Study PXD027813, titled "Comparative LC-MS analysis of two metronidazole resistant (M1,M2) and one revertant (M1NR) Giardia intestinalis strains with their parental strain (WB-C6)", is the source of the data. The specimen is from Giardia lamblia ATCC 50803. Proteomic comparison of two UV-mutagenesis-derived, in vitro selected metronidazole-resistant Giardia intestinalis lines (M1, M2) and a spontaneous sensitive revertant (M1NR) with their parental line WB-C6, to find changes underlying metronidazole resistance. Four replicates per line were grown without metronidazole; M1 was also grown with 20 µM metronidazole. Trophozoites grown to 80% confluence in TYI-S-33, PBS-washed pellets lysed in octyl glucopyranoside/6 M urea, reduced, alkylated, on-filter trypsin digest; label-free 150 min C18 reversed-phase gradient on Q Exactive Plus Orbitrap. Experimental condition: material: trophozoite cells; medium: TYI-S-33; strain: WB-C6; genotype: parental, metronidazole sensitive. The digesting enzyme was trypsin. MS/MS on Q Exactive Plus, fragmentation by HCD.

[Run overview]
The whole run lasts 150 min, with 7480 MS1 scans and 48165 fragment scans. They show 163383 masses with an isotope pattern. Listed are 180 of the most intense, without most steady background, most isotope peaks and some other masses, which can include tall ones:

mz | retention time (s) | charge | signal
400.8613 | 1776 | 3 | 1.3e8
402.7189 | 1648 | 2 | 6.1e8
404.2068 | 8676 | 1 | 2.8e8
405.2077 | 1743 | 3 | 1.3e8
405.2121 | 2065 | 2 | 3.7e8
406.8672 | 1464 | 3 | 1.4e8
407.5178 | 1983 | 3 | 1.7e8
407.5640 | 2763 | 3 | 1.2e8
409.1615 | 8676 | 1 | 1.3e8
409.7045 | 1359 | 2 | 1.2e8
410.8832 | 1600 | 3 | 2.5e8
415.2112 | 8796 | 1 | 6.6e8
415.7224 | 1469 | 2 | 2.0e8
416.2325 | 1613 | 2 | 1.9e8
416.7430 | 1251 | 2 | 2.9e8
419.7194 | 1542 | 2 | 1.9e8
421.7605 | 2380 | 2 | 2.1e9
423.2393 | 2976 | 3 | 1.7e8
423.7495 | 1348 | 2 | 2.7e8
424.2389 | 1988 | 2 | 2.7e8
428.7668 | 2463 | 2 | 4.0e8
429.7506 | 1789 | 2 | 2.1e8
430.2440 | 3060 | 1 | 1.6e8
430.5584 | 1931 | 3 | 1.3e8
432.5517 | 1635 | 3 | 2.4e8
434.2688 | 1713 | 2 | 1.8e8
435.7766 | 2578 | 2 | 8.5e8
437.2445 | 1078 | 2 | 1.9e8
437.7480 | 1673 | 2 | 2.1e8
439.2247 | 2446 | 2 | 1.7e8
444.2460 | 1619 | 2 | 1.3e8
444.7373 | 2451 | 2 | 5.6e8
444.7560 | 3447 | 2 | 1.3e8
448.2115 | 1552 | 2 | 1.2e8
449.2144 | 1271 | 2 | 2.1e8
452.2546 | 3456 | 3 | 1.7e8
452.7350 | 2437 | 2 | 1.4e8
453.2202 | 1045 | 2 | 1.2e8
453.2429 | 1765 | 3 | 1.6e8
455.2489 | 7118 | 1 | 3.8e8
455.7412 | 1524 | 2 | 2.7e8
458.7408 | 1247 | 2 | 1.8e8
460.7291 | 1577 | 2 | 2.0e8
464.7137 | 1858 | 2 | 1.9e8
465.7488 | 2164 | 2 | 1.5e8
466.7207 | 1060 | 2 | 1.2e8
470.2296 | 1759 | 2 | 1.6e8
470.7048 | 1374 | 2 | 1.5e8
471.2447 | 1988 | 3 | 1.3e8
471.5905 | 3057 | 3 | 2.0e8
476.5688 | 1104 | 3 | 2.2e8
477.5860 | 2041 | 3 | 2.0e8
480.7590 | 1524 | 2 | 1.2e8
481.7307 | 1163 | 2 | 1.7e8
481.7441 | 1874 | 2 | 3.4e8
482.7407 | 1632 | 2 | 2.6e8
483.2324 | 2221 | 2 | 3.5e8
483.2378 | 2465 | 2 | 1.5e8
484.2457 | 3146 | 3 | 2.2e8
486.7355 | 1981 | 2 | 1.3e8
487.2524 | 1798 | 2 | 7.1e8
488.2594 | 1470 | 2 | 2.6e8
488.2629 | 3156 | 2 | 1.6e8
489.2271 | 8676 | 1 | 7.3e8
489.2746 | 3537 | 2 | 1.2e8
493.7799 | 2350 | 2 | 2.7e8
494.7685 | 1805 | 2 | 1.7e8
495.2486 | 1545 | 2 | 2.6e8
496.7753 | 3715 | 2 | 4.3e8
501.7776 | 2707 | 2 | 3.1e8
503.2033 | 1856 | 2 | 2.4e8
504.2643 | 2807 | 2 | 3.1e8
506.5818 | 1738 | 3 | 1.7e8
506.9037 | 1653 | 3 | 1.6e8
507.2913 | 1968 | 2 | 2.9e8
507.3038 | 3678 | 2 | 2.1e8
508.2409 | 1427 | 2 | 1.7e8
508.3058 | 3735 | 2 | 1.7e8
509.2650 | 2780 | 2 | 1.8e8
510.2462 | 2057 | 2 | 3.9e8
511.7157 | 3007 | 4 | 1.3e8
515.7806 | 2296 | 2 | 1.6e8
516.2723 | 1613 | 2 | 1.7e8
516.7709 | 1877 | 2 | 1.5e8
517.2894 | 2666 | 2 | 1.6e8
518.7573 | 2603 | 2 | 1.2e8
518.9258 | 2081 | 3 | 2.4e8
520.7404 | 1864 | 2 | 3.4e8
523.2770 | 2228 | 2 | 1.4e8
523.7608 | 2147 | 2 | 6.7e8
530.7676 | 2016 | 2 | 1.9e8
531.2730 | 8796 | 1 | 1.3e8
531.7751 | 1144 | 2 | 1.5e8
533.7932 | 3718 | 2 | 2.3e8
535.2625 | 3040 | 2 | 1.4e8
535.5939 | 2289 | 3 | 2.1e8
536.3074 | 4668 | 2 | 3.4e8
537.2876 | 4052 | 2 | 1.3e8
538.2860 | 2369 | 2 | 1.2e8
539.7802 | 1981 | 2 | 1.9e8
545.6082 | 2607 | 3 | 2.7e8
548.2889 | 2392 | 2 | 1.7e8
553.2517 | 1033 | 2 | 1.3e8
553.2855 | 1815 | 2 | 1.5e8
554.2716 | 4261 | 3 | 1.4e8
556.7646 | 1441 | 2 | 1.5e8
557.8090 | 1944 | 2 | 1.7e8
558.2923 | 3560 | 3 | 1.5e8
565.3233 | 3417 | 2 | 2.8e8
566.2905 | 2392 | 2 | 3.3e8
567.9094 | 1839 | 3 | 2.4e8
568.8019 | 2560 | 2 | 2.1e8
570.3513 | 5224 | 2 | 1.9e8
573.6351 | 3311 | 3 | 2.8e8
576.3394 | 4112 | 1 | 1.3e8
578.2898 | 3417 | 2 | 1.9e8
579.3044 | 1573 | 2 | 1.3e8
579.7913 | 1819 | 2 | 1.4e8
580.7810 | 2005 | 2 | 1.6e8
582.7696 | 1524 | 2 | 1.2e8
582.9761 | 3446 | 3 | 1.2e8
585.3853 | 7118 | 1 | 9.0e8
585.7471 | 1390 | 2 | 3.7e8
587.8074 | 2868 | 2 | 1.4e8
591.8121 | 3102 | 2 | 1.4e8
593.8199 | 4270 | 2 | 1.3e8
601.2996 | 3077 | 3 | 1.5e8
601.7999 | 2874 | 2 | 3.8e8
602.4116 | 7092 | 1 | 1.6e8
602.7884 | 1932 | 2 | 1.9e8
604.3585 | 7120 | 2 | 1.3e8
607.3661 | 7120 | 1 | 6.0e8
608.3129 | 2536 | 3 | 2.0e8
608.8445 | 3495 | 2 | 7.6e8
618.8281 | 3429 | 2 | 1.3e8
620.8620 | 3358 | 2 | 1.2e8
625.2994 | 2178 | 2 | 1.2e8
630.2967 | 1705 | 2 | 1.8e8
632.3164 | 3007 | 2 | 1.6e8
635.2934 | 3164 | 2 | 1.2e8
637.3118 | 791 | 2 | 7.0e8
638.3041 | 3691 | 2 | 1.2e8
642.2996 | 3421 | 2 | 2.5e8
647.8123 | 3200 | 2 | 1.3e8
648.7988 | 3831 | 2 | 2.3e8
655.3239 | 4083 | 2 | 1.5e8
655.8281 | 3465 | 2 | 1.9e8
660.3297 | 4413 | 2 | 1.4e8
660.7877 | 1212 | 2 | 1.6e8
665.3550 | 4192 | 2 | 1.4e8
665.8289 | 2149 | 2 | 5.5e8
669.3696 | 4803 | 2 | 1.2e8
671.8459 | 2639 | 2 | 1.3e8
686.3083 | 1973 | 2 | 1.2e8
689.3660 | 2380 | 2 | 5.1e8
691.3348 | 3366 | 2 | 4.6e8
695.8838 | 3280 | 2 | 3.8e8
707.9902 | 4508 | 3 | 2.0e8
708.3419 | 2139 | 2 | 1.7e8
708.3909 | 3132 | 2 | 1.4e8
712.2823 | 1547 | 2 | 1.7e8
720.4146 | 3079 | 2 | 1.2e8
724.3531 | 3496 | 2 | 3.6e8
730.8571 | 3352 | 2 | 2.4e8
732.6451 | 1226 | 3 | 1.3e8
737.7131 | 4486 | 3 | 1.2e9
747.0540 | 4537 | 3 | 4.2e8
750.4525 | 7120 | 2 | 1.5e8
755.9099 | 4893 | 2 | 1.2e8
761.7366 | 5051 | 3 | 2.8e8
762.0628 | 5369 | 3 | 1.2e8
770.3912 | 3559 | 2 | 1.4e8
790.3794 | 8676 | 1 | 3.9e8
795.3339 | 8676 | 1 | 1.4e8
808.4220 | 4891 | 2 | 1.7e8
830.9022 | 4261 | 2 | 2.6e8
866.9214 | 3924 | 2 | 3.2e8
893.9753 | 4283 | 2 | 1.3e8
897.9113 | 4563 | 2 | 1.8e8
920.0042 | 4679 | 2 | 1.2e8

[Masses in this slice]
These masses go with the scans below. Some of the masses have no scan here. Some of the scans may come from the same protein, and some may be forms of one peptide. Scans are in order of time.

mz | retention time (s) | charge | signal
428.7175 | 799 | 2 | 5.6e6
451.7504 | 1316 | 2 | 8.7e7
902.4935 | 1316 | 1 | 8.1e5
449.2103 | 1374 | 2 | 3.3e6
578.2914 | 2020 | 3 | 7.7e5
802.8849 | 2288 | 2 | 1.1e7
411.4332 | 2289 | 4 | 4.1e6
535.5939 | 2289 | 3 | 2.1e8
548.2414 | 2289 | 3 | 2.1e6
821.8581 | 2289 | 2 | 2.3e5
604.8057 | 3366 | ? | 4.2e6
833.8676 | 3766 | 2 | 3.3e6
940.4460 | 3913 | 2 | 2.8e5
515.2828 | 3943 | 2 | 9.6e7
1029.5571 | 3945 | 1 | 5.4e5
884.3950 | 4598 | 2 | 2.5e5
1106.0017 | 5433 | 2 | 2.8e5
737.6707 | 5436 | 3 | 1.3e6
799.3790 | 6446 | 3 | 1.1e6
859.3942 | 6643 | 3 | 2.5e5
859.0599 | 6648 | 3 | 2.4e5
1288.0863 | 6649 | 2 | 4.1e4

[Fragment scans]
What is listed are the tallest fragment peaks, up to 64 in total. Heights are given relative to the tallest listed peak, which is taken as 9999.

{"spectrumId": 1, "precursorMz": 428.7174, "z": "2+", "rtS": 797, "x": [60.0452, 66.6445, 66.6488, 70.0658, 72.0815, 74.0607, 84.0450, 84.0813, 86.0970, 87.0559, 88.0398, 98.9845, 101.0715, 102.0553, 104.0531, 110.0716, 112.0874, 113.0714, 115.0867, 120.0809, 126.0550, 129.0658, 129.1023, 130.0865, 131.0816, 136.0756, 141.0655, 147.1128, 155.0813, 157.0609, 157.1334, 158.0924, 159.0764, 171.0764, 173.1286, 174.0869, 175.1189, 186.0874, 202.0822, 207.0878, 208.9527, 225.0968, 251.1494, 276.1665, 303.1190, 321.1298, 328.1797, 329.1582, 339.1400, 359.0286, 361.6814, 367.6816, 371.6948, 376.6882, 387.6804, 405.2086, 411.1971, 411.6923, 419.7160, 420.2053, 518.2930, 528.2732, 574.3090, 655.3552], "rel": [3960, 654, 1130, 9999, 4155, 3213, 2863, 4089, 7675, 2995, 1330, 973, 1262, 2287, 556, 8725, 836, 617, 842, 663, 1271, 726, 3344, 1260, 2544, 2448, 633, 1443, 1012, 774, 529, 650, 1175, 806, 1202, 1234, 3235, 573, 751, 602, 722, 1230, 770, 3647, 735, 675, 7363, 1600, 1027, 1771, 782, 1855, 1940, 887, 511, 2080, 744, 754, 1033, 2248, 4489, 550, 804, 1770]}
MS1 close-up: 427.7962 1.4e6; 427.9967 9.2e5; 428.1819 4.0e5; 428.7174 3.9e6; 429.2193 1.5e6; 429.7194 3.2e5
Peptide candidates:
#1 NSHLETR - secure, 99%
Source protein: Translation elongation factor 1-beta (GL50803_0013561, A8BZ22)
Peak annotations:
60.0452	imm(S)
74.0607	imm(T)
84.0450	imm(E-H2O)
86.0970	imm(L/I)
87.0559	a1
102.0553	imm(E)
110.0716	imm(H)
112.0874	imm(R-NH3)
158.0924	y1-NH3
174.0869	a2
175.1189	y1
202.0822	b2
207.0878	int(SH-H2O)
225.0968	int(SH)
251.1494	int(HL)
276.1665	y2
321.1298	b3-H2O
328.1797	y5²⁺
339.1400	b3
371.6948	y6²⁺
405.2086	y3
419.7160	precursor-H2O²⁺
420.2053	precursor-NH3²⁺
518.2930	y4
655.3552	y5

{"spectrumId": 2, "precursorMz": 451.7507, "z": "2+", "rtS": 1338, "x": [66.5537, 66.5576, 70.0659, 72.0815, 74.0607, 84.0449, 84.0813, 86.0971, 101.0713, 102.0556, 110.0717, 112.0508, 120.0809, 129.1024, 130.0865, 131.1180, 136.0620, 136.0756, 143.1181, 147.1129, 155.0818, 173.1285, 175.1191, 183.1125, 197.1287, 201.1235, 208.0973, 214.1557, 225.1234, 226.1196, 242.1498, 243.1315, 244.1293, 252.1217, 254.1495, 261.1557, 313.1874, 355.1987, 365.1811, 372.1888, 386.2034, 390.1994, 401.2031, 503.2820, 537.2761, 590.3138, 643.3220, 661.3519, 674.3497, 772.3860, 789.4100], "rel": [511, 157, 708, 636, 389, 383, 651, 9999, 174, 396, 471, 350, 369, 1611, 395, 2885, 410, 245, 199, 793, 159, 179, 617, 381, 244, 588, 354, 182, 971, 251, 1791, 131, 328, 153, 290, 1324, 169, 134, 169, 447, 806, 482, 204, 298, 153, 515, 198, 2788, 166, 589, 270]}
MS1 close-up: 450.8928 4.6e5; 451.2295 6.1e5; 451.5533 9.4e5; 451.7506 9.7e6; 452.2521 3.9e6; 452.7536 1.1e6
Peptide candidates:
#1 LQASLENK - secure, 99%
Source protein: Translation elongation factor 1-beta (GL50803_0013561, A8BZ22)
Peak annotations:
84.0449	imm(E-H2O)
84.0813	imm(K-NH3)
86.0971	imm(L/I)
101.0713	imm(Q)
102.0556	imm(E)
129.1024	y1-H2O
130.0865	y1-NH3
147.1129	y1
173.1285	int(SL-CO)
183.1125	int(SL-H2O)
201.1235	int(SL)
214.1557	a2
225.1234	b2-NH3
242.1498	b2
243.1315	int(LE)
244.1293	y2-NH3
261.1557	y2
313.1874	b3
372.1888	y3-H2O
386.2034	y7-H2O²⁺
390.1994	y3
401.2031	int(ASLE)
503.2820	y4
590.3138	y5
661.3519	y6
772.3860	y7-NH3
789.4100	y7

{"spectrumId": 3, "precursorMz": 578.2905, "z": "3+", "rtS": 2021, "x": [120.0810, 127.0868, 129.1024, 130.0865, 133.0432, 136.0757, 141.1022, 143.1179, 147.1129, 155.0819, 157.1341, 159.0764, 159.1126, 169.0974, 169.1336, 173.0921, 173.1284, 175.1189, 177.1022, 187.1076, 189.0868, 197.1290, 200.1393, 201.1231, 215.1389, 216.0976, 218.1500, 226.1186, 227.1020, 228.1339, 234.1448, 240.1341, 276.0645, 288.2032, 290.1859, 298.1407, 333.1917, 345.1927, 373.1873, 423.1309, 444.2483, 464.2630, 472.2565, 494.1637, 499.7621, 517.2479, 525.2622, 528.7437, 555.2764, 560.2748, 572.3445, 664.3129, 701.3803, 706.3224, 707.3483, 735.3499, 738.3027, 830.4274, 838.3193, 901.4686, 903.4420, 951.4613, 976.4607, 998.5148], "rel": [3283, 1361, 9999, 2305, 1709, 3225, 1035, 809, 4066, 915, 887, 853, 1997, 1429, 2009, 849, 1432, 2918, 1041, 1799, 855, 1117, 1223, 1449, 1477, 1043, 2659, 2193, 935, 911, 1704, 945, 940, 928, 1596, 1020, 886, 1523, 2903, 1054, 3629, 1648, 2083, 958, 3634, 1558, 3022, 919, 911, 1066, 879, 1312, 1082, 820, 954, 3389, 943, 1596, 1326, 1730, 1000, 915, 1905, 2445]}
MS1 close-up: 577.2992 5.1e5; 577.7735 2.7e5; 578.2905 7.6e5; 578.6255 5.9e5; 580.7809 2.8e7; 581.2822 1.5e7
Peptide candidates:
#1 KIC(+57.02)DFAPAEEKPEAK - secure, 99%
Source protein: Translation elongation factor 1-beta (GL50803_0013561, A8BZ22)
Peak annotations:
120.0810	imm(F)
129.1024	y1-H2O
130.0865	y1-NH3
133.0432	imm(C(cam))
147.1129	y1
200.1393	y2-H2O
201.1231	y2-NH3
218.1500	y2
240.1341	int(APA)
298.1407	int(PAE)
423.1309	int(C(+57.02)DF)
444.2483	y4
499.7621	y9²⁺
517.2479	b4
555.2764	int(PAEEK)
572.3445	y5
664.3129	b5
701.3803	y6
735.3499	b6
830.4274	y7
901.4686	y8
903.4420	b8
998.5148	y9

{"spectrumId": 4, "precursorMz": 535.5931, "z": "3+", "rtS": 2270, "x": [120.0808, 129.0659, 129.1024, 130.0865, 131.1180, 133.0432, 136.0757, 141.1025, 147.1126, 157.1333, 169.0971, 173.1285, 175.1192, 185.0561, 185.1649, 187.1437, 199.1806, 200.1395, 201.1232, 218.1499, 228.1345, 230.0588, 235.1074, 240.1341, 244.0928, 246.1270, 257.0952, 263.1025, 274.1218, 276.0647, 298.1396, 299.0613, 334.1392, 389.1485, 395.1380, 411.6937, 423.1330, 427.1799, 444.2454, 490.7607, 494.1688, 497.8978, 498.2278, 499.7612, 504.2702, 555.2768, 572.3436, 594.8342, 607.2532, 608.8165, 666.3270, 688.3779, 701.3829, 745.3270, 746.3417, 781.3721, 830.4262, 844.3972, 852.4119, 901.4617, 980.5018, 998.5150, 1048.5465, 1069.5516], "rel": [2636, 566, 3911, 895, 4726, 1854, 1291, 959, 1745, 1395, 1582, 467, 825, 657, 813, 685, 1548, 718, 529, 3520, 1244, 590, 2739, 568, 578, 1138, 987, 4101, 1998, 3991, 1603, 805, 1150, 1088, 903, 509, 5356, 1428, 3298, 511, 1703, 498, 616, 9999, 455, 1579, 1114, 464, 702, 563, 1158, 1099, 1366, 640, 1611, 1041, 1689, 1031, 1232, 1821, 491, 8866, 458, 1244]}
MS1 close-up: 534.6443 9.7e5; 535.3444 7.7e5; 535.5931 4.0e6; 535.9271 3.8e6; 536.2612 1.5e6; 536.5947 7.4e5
Against scan 3, this peptide measures about 128.09 Da lighter. The peaks in common include scan 3's y2, y4, y5, y6, y7, y8, y9 and y9²⁺. Shifted by that mass: scan 3's b4 to 389.1485 (b3 here), b6 to 607.2532 (b5 here).
Peptide candidates:
#1 IC(+57.02)DFAPAEEKPEAK - secure, 99%
Source protein: Translation elongation factor 1-beta (GL50803_0013561, A8BZ22)
Peak annotations:
120.0808	imm(F)
129.1024	y1-H2O
130.0865	y1-NH3
133.0432	imm(C(cam))
141.1025	int(AP-CO)
147.1126	y1
169.0971	int(AP)
200.1395	y2-H2O
201.1232	y2-NH3
218.1499	y2
235.1074	int(DF-CO)
240.1341	int(APA)
246.1270	a2
263.1025	int(DF)
274.1218	b2
276.0647	int(C(+57.02)D)
298.1396	int(PAE)
334.1392	int(DFA)
389.1485	b3
423.1330	int(C(+57.02)DF)
427.1799	int(PAEE)
444.2454	y4
490.7607	y9-H2O²⁺
494.1688	int(C(+57.02)DFA)
497.8978	y13³⁺
498.2278	y13³⁺+i
499.7612	y9²⁺
555.2768	int(PAEEK)
572.3436	y5
607.2532	b5
608.8165	y11²⁺
666.3270	y12²⁺
701.3829	y6
746.3417	y13²⁺
830.4262	y7
901.4617	y8
980.5018	y9-H2O
998.5150	y9
1069.5516	y10

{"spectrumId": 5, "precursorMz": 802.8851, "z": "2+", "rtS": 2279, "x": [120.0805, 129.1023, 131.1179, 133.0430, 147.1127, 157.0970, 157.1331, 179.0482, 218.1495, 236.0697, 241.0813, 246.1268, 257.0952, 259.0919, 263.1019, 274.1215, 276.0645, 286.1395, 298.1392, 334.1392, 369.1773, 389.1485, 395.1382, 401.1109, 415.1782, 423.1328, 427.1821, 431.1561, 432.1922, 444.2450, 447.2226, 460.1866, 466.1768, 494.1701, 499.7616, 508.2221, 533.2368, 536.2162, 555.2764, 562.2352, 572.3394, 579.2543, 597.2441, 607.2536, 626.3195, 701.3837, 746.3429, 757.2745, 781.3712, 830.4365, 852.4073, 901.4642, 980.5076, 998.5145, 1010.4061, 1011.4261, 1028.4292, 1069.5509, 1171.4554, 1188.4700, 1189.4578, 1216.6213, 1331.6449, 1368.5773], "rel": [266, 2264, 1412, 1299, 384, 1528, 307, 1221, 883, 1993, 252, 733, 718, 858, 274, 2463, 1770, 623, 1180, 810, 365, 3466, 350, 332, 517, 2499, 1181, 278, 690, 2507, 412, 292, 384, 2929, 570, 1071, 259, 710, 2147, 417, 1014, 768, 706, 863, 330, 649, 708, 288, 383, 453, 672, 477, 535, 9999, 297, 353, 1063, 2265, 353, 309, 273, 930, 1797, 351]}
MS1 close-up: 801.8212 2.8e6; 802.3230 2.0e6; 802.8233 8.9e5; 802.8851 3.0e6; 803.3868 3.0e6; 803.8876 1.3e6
The same neutral mass as scan 4, at another charge and at about the same time. Shared peaks include that scan's y4, y5, y6, y8, y9, y9²⁺, y10 and y13²⁺.
Peptide candidates:
#1 IC(+57.02)DFAPAEEKPEAK - secure, 99%
Source protein: Translation elongation factor 1-beta (GL50803_0013561, A8BZ22)
Peak annotations:
120.0805	imm(F)
129.1023	y1-H2O
133.0430	imm(C(cam))
147.1127	y1
218.1495	y2
241.0813	int(EE-H2O)
246.1268	a2
259.0919	int(EE)
263.1019	int(DF)
274.1215	b2
276.0645	int(C(+57.02)D)
298.1392	int(PAE)
334.1392	int(DFA)
369.1773	int(APAE)
389.1485	b3
423.1328	int(C(+57.02)DF)
427.1821	int(PAEE)
444.2450	y4
494.1701	int(C(+57.02)DFA)
499.7616	y9²⁺
508.2221	a4
536.2162	b4
555.2764	int(PAEEK)
572.3394	y5
607.2536	b5
701.3837	y6
746.3429	y13²⁺
901.4642	y8
980.5076	y9-H2O
998.5145	y9
1069.5509	y10
1216.6213	y11
1331.6449	y12

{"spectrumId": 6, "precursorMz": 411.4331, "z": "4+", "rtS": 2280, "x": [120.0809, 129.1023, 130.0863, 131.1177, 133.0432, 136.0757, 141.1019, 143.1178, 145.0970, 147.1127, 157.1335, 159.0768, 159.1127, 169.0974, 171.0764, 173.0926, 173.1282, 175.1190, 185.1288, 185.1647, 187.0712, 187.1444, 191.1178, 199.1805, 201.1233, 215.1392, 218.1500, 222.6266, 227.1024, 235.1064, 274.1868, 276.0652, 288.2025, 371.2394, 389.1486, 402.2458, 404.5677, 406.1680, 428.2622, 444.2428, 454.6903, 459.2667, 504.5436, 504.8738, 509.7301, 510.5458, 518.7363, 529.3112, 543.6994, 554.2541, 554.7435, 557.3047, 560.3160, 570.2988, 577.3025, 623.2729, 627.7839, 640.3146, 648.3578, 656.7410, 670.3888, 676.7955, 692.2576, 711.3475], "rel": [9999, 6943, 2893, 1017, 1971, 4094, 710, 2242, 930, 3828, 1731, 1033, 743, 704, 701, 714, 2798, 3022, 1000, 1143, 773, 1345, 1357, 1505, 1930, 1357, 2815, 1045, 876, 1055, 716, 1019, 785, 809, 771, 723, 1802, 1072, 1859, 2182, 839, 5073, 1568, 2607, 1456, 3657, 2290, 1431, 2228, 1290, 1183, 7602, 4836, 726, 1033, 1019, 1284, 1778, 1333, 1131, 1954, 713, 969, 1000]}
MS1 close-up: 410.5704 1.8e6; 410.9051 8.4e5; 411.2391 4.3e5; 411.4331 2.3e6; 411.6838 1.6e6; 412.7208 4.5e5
Relative to scan 4, the neutral mass is about 37.95 Da heavier. Shared peaks include that scan's b3, y1, y2 and y4. Shifted by that mass, divided by the ion's charge: scan 4's y9²⁺ to 518.7363, y11²⁺ to 627.7839, y13³⁺ to 510.5458.
Peptide candidates:
#1 IC(+57.02)DFAPAEEKPEAK and a calcium ion in place of two protons (+37.947 Da), position not fixed by the fragments - probable, 90%
Source protein: Translation elongation factor 1-beta (GL50803_0013561, A8BZ22)
Peak annotations:
120.0809	imm(F)
129.1023	y1-H2O
130.0863	y1-NH3
133.0432	imm(C(cam))
147.1127	y1
201.1233	y2-NH3
218.1500	y2
222.6266	y4²⁺
389.1486	b3
444.2428	y4
509.7301	y9-H2O²⁺
510.5458	y13³⁺
518.7363	y9²⁺
554.2541	y10²⁺
627.7839	y11²⁺
676.7955	y12-NH3²⁺

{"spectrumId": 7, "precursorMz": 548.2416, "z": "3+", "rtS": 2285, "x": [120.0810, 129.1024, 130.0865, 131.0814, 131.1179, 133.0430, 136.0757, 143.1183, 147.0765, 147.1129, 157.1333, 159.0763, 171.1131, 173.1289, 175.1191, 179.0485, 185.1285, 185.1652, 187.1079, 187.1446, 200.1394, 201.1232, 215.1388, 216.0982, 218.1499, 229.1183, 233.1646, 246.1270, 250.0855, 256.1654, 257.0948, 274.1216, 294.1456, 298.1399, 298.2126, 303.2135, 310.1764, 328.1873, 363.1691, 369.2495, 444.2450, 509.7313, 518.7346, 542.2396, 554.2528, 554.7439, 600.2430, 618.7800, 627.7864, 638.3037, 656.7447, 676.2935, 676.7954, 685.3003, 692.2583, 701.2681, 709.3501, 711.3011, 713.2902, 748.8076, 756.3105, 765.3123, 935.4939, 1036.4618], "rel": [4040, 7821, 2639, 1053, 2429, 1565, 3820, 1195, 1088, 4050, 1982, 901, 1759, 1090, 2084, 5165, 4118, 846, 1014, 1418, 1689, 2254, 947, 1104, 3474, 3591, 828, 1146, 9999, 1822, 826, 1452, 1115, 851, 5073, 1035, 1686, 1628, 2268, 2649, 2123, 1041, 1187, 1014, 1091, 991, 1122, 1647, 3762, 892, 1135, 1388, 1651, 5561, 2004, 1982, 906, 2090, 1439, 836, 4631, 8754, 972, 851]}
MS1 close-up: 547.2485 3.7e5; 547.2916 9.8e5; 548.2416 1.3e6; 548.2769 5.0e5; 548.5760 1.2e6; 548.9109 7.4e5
Same neutral mass as scan 6, at another charge and at about the same time. Recurring here: scan 6's y1, y2, y4, y9²⁺, y10²⁺ and y11²⁺.
Peptide candidates:
#1 IC(+57.02)DFAPAEEKPEAK, carrying a calcium ion in place of two protons (+37.947 Da) at an undetermined site - probable, 90%
Source protein: Translation elongation factor 1-beta (GL50803_0013561, A8BZ22)
Peak annotations:
120.0810	imm(F)
129.1024	y1-H2O
130.0865	y1-NH3
133.0430	imm(C(cam))
147.1129	y1
200.1394	y2-H2O
201.1232	y2-NH3
218.1499	y2
246.1270	a2
274.1216	b2
298.1399	int(PEA)
444.2450	y4
509.7313	y9-H2O²⁺
518.7346	y9²⁺
542.2396	precursor-H2O³⁺
554.2528	y10²⁺
600.2430	b10²⁺
618.7800	y11-H2O²⁺
627.7864	y11²⁺
676.2935	y12-H2O²⁺
676.7954	y12-H2O²⁺+i
685.3003	y12²⁺
713.2902	b12²⁺
748.8076	b13²⁺
756.3105	y13-H2O²⁺
765.3123	y13²⁺
1036.4618	y9

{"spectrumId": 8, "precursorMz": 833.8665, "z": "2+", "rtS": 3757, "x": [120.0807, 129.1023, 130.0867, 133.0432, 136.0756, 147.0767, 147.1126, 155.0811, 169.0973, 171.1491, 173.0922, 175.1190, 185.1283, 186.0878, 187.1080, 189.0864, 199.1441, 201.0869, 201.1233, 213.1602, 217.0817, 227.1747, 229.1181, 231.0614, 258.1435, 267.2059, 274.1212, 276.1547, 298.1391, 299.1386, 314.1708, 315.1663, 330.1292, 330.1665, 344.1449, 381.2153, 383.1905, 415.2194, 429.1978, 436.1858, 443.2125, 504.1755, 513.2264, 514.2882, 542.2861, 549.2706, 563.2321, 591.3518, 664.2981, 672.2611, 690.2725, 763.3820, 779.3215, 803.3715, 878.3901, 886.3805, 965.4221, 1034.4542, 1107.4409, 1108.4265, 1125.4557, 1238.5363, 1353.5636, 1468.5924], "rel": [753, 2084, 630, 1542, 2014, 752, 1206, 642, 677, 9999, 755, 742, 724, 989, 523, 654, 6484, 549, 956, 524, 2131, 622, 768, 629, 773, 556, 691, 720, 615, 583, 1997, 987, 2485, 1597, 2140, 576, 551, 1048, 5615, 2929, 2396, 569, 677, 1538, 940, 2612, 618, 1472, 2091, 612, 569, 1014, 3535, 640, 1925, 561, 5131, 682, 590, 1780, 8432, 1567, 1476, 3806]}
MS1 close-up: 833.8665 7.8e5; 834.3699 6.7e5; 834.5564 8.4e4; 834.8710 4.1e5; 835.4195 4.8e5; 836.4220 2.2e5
Peptide candidates:
#1 VVDDIC(+57.02)SVDDLC(+57.02)EK - secure, 99%
Source protein: Translation elongation factor 1-beta (GL50803_0013561, A8BZ22)
Peak annotations:
129.1023	y1-H2O
130.0867	y1-NH3
133.0432	imm(C(cam))
147.1126	y1
169.0973	int(SV-H2O)
171.1491	a2
187.1080	int(SV)
199.1441	b2
201.1233	int(DI-CO)
229.1181	int(DI)
231.0614	int(DD)
258.1435	y2-H2O
274.1212	int(IC(+57.02))
276.1547	y2
314.1708	b3
330.1292	int(VDD)
344.1449	int(DDI)
429.1978	b4
436.1858	y3
443.2125	int(VDDI)
504.1755	int(DDIC(+57.02))
514.2882	a5
542.2861	b5
549.2706	y4
563.2321	y9²⁺
664.2981	y5
779.3215	y6
878.3901	y7
965.4221	y8
1107.4409	y9-H2O
1108.4265	y9-NH3
1125.4557	y9
1238.5363	y10
1353.5636	y11
1468.5924	y12

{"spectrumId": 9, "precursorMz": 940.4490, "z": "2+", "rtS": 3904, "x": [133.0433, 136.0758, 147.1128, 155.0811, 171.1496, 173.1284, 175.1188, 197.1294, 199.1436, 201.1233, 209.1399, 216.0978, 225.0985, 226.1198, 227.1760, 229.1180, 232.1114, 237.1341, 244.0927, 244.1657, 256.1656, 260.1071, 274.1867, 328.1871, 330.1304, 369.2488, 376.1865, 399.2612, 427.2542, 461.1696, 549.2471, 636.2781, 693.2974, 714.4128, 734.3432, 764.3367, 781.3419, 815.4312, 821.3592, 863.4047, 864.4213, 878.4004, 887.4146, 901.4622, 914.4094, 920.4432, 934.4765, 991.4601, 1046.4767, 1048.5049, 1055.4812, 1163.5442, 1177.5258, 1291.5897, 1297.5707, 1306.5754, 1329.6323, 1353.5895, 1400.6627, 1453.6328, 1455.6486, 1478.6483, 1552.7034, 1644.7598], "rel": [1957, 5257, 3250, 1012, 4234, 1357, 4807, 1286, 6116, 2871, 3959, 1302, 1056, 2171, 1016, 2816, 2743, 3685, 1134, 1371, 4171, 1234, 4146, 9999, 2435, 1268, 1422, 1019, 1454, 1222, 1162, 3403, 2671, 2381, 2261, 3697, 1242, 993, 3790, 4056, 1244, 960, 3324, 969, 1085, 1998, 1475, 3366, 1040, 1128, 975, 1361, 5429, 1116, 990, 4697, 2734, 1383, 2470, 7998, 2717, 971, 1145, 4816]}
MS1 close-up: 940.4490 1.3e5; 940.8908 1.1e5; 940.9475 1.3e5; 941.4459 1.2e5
Peptide candidates:
#1 VVEVFEE(+57.02)QVQSC(+57.02)DVR - favoured, 75%
Source protein: Translation elongation factor 1-beta (GL50803_0013561, A8BZ22), if the peptide is right
Peak annotations:
133.0433	imm(C(cam))
171.1496	a2
175.1188	y1
199.1436	b2
201.1233	int(VE-CO)
216.0978	int(QS)
229.1180	int(VE)
274.1867	y2
328.1871	b3
376.1865	int(EVF)
399.2612	a4
427.2542	b4
549.2471	y4
636.2781	y5
764.3367	y6
863.4047	y7
991.4601	y8
1177.5258	y9
1306.5754	y10
1453.6328	y11
1552.7034	y12

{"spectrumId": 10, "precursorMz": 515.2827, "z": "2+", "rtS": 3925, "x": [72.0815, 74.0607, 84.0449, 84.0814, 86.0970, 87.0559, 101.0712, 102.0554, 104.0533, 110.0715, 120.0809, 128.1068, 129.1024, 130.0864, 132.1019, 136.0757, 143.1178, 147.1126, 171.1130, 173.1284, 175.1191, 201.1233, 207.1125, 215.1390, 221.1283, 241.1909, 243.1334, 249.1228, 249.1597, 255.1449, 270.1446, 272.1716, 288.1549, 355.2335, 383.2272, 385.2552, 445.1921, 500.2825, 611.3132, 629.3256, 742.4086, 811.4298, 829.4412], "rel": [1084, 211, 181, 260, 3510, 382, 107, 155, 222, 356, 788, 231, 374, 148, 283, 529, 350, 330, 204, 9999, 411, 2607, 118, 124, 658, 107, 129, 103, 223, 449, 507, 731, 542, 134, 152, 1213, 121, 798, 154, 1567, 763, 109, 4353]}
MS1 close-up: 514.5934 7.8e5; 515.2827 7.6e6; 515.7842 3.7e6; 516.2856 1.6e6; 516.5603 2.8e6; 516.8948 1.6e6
Peptide candidates:
#1 SISLEDLPR - secure, 99%
Source protein: Translation elongation factor 1-beta (GL50803_0013561, A8BZ22)
Peak annotations:
84.0449	imm(E-H2O)
86.0970	imm(L/I)
102.0554	imm(E)
173.1284	a2
175.1191	y1
201.1233	b2
215.1390	int(LE-CO)
243.1334	int(LE)
255.1449	y2-NH3
270.1446	b3-H2O
272.1716	y2
288.1549	b3
383.2272	b4-H2O
385.2552	y3
445.1921	int(SLED)
500.2825	y4
611.3132	y5-H2O
629.3256	y5
742.4086	y6
811.4298	y7-H2O
829.4412	y7

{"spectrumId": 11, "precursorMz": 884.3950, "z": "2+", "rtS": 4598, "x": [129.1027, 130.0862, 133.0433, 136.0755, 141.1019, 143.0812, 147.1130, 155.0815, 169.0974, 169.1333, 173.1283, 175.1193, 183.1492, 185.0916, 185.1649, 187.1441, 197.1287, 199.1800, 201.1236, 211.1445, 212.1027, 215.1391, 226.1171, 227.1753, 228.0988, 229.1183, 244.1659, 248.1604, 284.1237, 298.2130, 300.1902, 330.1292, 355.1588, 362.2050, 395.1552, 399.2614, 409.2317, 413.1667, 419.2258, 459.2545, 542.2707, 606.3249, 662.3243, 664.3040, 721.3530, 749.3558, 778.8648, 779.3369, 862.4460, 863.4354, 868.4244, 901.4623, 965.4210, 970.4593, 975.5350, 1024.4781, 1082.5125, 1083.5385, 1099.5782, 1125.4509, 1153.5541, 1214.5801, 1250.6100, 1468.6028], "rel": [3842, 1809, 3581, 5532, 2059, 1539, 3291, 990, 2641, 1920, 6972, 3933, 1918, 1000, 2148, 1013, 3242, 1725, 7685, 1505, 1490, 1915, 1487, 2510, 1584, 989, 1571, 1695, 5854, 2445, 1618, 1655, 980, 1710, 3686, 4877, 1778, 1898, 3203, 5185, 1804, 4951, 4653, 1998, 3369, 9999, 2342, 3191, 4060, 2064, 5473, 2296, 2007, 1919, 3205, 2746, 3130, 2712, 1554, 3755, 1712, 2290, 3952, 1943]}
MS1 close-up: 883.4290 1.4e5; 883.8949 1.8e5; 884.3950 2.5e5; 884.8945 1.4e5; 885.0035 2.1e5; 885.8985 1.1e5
Compared with scan 8, the neutral mass is about 101.06 Da heavier. The peaks in common include that scan's y1, y5, y6, y8, y9 and y12.
Peptide candidates:
#1 TVVDDIC(+57.02)SVDDLC(+57.02)EK - secure, 99%
Source protein: Translation elongation factor 1-beta (GL50803_0013561, A8BZ22)
Peak annotations:
129.1027	y1-H2O
130.0862	y1-NH3
133.0433	imm(C(cam))
147.1130	y1
173.1283	a2
201.1236	b2
300.1902	b3
664.3040	y5
779.3369	y6
965.4210	y8
1125.4509	y9
1468.6028	y12

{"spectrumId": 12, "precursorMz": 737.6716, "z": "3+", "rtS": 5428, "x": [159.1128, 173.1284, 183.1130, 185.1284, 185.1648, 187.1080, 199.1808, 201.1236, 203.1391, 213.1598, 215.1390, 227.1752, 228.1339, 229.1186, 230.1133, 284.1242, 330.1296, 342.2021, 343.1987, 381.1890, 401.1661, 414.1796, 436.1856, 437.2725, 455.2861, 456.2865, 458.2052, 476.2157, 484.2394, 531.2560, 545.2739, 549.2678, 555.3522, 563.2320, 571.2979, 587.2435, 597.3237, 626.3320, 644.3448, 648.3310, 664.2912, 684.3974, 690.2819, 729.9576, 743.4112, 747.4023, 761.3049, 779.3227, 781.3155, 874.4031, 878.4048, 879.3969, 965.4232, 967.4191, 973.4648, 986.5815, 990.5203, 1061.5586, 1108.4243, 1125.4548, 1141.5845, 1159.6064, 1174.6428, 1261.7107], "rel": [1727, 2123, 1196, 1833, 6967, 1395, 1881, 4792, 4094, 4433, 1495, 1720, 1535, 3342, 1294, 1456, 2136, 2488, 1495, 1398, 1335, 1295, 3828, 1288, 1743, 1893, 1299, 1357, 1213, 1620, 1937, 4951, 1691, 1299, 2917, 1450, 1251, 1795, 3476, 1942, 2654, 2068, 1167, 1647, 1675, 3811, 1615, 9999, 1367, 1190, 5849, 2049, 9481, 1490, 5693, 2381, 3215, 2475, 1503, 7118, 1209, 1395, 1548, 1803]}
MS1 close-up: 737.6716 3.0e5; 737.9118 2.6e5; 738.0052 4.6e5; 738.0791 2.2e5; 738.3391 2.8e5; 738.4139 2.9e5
Against scan 11, this peptide measures about 443.22 Da heavier. The peaks in common include that scan's y5, y6, y8 and y9. Moved by the same mass: that scan's b2 to 644.3448 (b6 here), b3 to 743.4112 (b7 here).
Peptide candidates:
#1 VIAC(+57.02)TVVDDIC(+57.02)SVDDLC(+57.02)EK - secure, 99%
Source protein: Translation elongation factor 1-beta (GL50803_0013561, A8BZ22)
Peak annotations:
159.1128	int(SV-CO)
173.1284	int(TV-CO)
183.1130	int(TV-H2O)
185.1284	int(IA)
185.1648	a2
187.1080	int(SV)
201.1236	int(TV)
213.1598	b2
229.1186	int(DI)
330.1296	int(VDD)
436.1856	y3
531.2560	y4-H2O
545.2739	b5
549.2678	y4
563.2320	y9²⁺
626.3320	b6-H2O
644.3448	b6
664.2912	y5
743.4112	b7
779.3227	y6
965.4232	y8
973.4648	b9
1108.4243	y9-NH3
1125.4548	y9

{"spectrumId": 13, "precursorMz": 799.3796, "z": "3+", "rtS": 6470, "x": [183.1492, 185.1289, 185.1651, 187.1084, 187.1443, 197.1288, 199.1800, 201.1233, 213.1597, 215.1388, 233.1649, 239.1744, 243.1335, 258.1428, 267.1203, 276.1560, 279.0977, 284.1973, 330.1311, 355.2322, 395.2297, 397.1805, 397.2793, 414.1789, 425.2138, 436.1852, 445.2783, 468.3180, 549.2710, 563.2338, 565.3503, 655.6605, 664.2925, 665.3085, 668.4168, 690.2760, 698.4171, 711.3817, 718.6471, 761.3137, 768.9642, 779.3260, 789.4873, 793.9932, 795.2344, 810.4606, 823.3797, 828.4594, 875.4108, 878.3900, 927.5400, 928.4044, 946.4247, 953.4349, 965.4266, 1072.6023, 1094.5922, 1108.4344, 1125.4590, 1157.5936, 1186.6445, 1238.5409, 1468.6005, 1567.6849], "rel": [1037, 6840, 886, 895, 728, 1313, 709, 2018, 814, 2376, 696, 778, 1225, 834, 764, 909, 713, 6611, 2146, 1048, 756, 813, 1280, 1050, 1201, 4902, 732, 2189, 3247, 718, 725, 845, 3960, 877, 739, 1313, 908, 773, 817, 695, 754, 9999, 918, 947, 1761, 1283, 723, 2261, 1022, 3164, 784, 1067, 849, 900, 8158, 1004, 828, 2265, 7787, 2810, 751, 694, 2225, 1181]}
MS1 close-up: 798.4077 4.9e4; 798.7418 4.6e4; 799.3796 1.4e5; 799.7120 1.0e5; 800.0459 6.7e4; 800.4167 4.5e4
Peptide candidates:
#1 ALVIAC(+57.02)TVVDDIC(+57.02)SVDDLC(+57.02)EK picked at isotope +1 - secure, 99%
Source protein: Translation elongation factor 1-beta (GL50803_0013561, A8BZ22)
Peak annotations:
185.1289	b2
185.1651	int(LV-CO)
187.1084	int(SV)
201.1233	int(TV)
213.1597	int(LV)
258.1428	y2-H2O
276.1560	y2
284.1973	b3
330.1311	int(VDD)
397.2793	b4
436.1852	y3
468.3180	b5
549.2710	y4
563.2338	y9²⁺
664.2925	y5
711.3817	b7-H2O
761.3137	y6-H2O
779.3260	y6
810.4606	b8-H2O
828.4594	b8
878.3900	y7
927.5400	b9
965.4266	y8
1108.4344	y9-NH3
1125.4590	y9
1157.5936	b11
1238.5409	y10
1468.6005	y12
1567.6849	y13

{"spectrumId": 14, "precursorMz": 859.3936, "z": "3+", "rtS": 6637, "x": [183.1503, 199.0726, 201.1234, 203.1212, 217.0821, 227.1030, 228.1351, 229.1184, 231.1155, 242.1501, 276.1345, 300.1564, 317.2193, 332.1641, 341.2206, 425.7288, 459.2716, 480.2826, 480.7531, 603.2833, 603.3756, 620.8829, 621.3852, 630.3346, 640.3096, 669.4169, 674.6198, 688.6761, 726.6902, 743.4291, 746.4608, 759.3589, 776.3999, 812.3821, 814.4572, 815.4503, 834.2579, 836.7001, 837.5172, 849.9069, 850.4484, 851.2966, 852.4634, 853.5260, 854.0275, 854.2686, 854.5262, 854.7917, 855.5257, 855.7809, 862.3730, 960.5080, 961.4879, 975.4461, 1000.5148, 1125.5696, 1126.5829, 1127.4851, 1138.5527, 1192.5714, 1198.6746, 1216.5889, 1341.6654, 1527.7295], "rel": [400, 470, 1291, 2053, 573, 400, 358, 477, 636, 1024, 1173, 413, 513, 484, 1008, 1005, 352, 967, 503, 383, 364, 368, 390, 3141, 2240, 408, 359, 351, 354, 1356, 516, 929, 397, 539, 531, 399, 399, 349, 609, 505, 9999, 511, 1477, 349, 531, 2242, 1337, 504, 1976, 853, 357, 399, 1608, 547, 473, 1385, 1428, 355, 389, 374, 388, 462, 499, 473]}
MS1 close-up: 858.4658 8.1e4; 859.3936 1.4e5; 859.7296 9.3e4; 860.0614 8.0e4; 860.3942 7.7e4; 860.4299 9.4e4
Peptide candidates:
#1 MVTMDGLNWGESEFQPLC(+57.02)YGLK picked at isotope +1 - probable, 90%
Source protein: Translation elongation factor 1-beta (GL50803_0013561, A8BZ22)
Peak annotations:
203.1212	a2
231.1155	b2
317.2193	y3
332.1641	b3
425.7288	y7²⁺
480.2826	y4
640.3096	y5
850.4484	y7
862.3730	b8
961.4879	y8-NH3
1125.5696	y9
1126.5829	y9+i
1341.6654	y11
1527.7295	y13

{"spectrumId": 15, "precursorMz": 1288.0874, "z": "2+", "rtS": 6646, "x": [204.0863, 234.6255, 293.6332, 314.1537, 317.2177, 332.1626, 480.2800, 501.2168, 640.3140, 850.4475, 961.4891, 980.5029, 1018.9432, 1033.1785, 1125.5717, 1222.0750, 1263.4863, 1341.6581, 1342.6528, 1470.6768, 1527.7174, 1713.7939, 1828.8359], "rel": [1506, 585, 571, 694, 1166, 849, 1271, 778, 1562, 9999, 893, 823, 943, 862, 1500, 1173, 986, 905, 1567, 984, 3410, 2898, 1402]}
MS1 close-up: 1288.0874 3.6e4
Peptide candidates:
#1 MVTMDGLNWGESEFQPLC(+57.02)YGLK - probable, 90%
Source protein: Translation elongation factor 1-beta (GL50803_0013561, A8BZ22)
Peak annotations:
314.1537	b3-H2O
317.2177	y3
332.1626	b3
480.2800	y4
640.3140	y5
850.4475	y7
961.4891	y8-NH3
1125.5717	y9
1341.6581	y11
1470.6768	y12
1527.7174	y13
1713.7939	y14

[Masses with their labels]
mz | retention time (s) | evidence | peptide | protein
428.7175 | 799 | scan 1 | NSHLETR | Translation elongation factor 1-beta (A8BZ22)
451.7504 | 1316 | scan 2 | LQASLENK | Translation elongation factor 1-beta (A8BZ22)
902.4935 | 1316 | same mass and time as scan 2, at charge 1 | LQASLENK | Translation elongation factor 1-beta (A8BZ22)
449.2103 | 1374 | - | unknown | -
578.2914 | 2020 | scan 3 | KIC(+57.02)DFAPAEEKPEAK | Translation elongation factor 1-beta (A8BZ22)
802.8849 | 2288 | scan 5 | IC(+57.02)DFAPAEEKPEAK | Translation elongation factor 1-beta (A8BZ22)
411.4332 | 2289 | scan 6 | IC(+57.02)DFAPAEEKPEAK with a calcium ion in place of two protons (+37.947 Da) (unlocalised) | Translation elongation factor 1-beta (A8BZ22)
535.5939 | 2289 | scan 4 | IC(+57.02)DFAPAEEKPEAK | Translation elongation factor 1-beta (A8BZ22)
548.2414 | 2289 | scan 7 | IC(+57.02)DFAPAEEKPEAK with a calcium ion in place of two protons (+37.947 Da); the site is not settled | Translation elongation factor 1-beta (A8BZ22)
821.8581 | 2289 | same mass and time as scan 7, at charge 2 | IC(+57.02)DFAPAEEKPEAK + a calcium ion in place of two protons (+37.947 Da) (site open) | Translation elongation factor 1-beta (A8BZ22)
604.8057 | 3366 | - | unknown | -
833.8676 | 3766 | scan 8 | VVDDIC(+57.02)SVDDLC(+57.02)EK | Translation elongation factor 1-beta (A8BZ22)
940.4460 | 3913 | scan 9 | VVEVFEE(+57.02)QVQSC(+57.02)DVR (uncertain) | Translation elongation factor 1-beta (A8BZ22), if the peptide is right
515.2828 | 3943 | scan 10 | SISLEDLPR | Translation elongation factor 1-beta (A8BZ22)
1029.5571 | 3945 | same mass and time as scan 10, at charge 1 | SISLEDLPR | Translation elongation factor 1-beta (A8BZ22)
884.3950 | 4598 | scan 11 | TVVDDIC(+57.02)SVDDLC(+57.02)EK | Translation elongation factor 1-beta (A8BZ22)
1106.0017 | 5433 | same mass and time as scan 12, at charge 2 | VIAC(+57.02)TVVDDIC(+57.02)SVDDLC(+57.02)EK | Translation elongation factor 1-beta (A8BZ22)
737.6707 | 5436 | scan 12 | VIAC(+57.02)TVVDDIC(+57.02)SVDDLC(+57.02)EK | Translation elongation factor 1-beta (A8BZ22)
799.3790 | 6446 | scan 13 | ALVIAC(+57.02)TVVDDIC(+57.02)SVDDLC(+57.02)EK picked at isotope +1 | Translation elongation factor 1-beta (A8BZ22)
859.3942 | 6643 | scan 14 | MVTMDGLNWGESEFQPLC(+57.02)YGLK picked at isotope +1 | Translation elongation factor 1-beta (A8BZ22)
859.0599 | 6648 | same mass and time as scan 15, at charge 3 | MVTMDGLNWGESEFQPLC(+57.02)YGLK | Translation elongation factor 1-beta (A8BZ22)
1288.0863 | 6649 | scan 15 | MVTMDGLNWGESEFQPLC(+57.02)YGLK | Translation elongation factor 1-beta (A8BZ22)

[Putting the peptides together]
- Scans 1, 2, 3, 4, 5, 6, 7, 8, 10, 11, 12, 13, 14 and 15: 10 peptides of Translation elongation factor 1-beta (GL50803_0013561, A8BZ22). These scans cover residues 4-12, 14-20, 74-88, 114-121 and 157-199 of its 220 residues. Scan 9 may belong here too.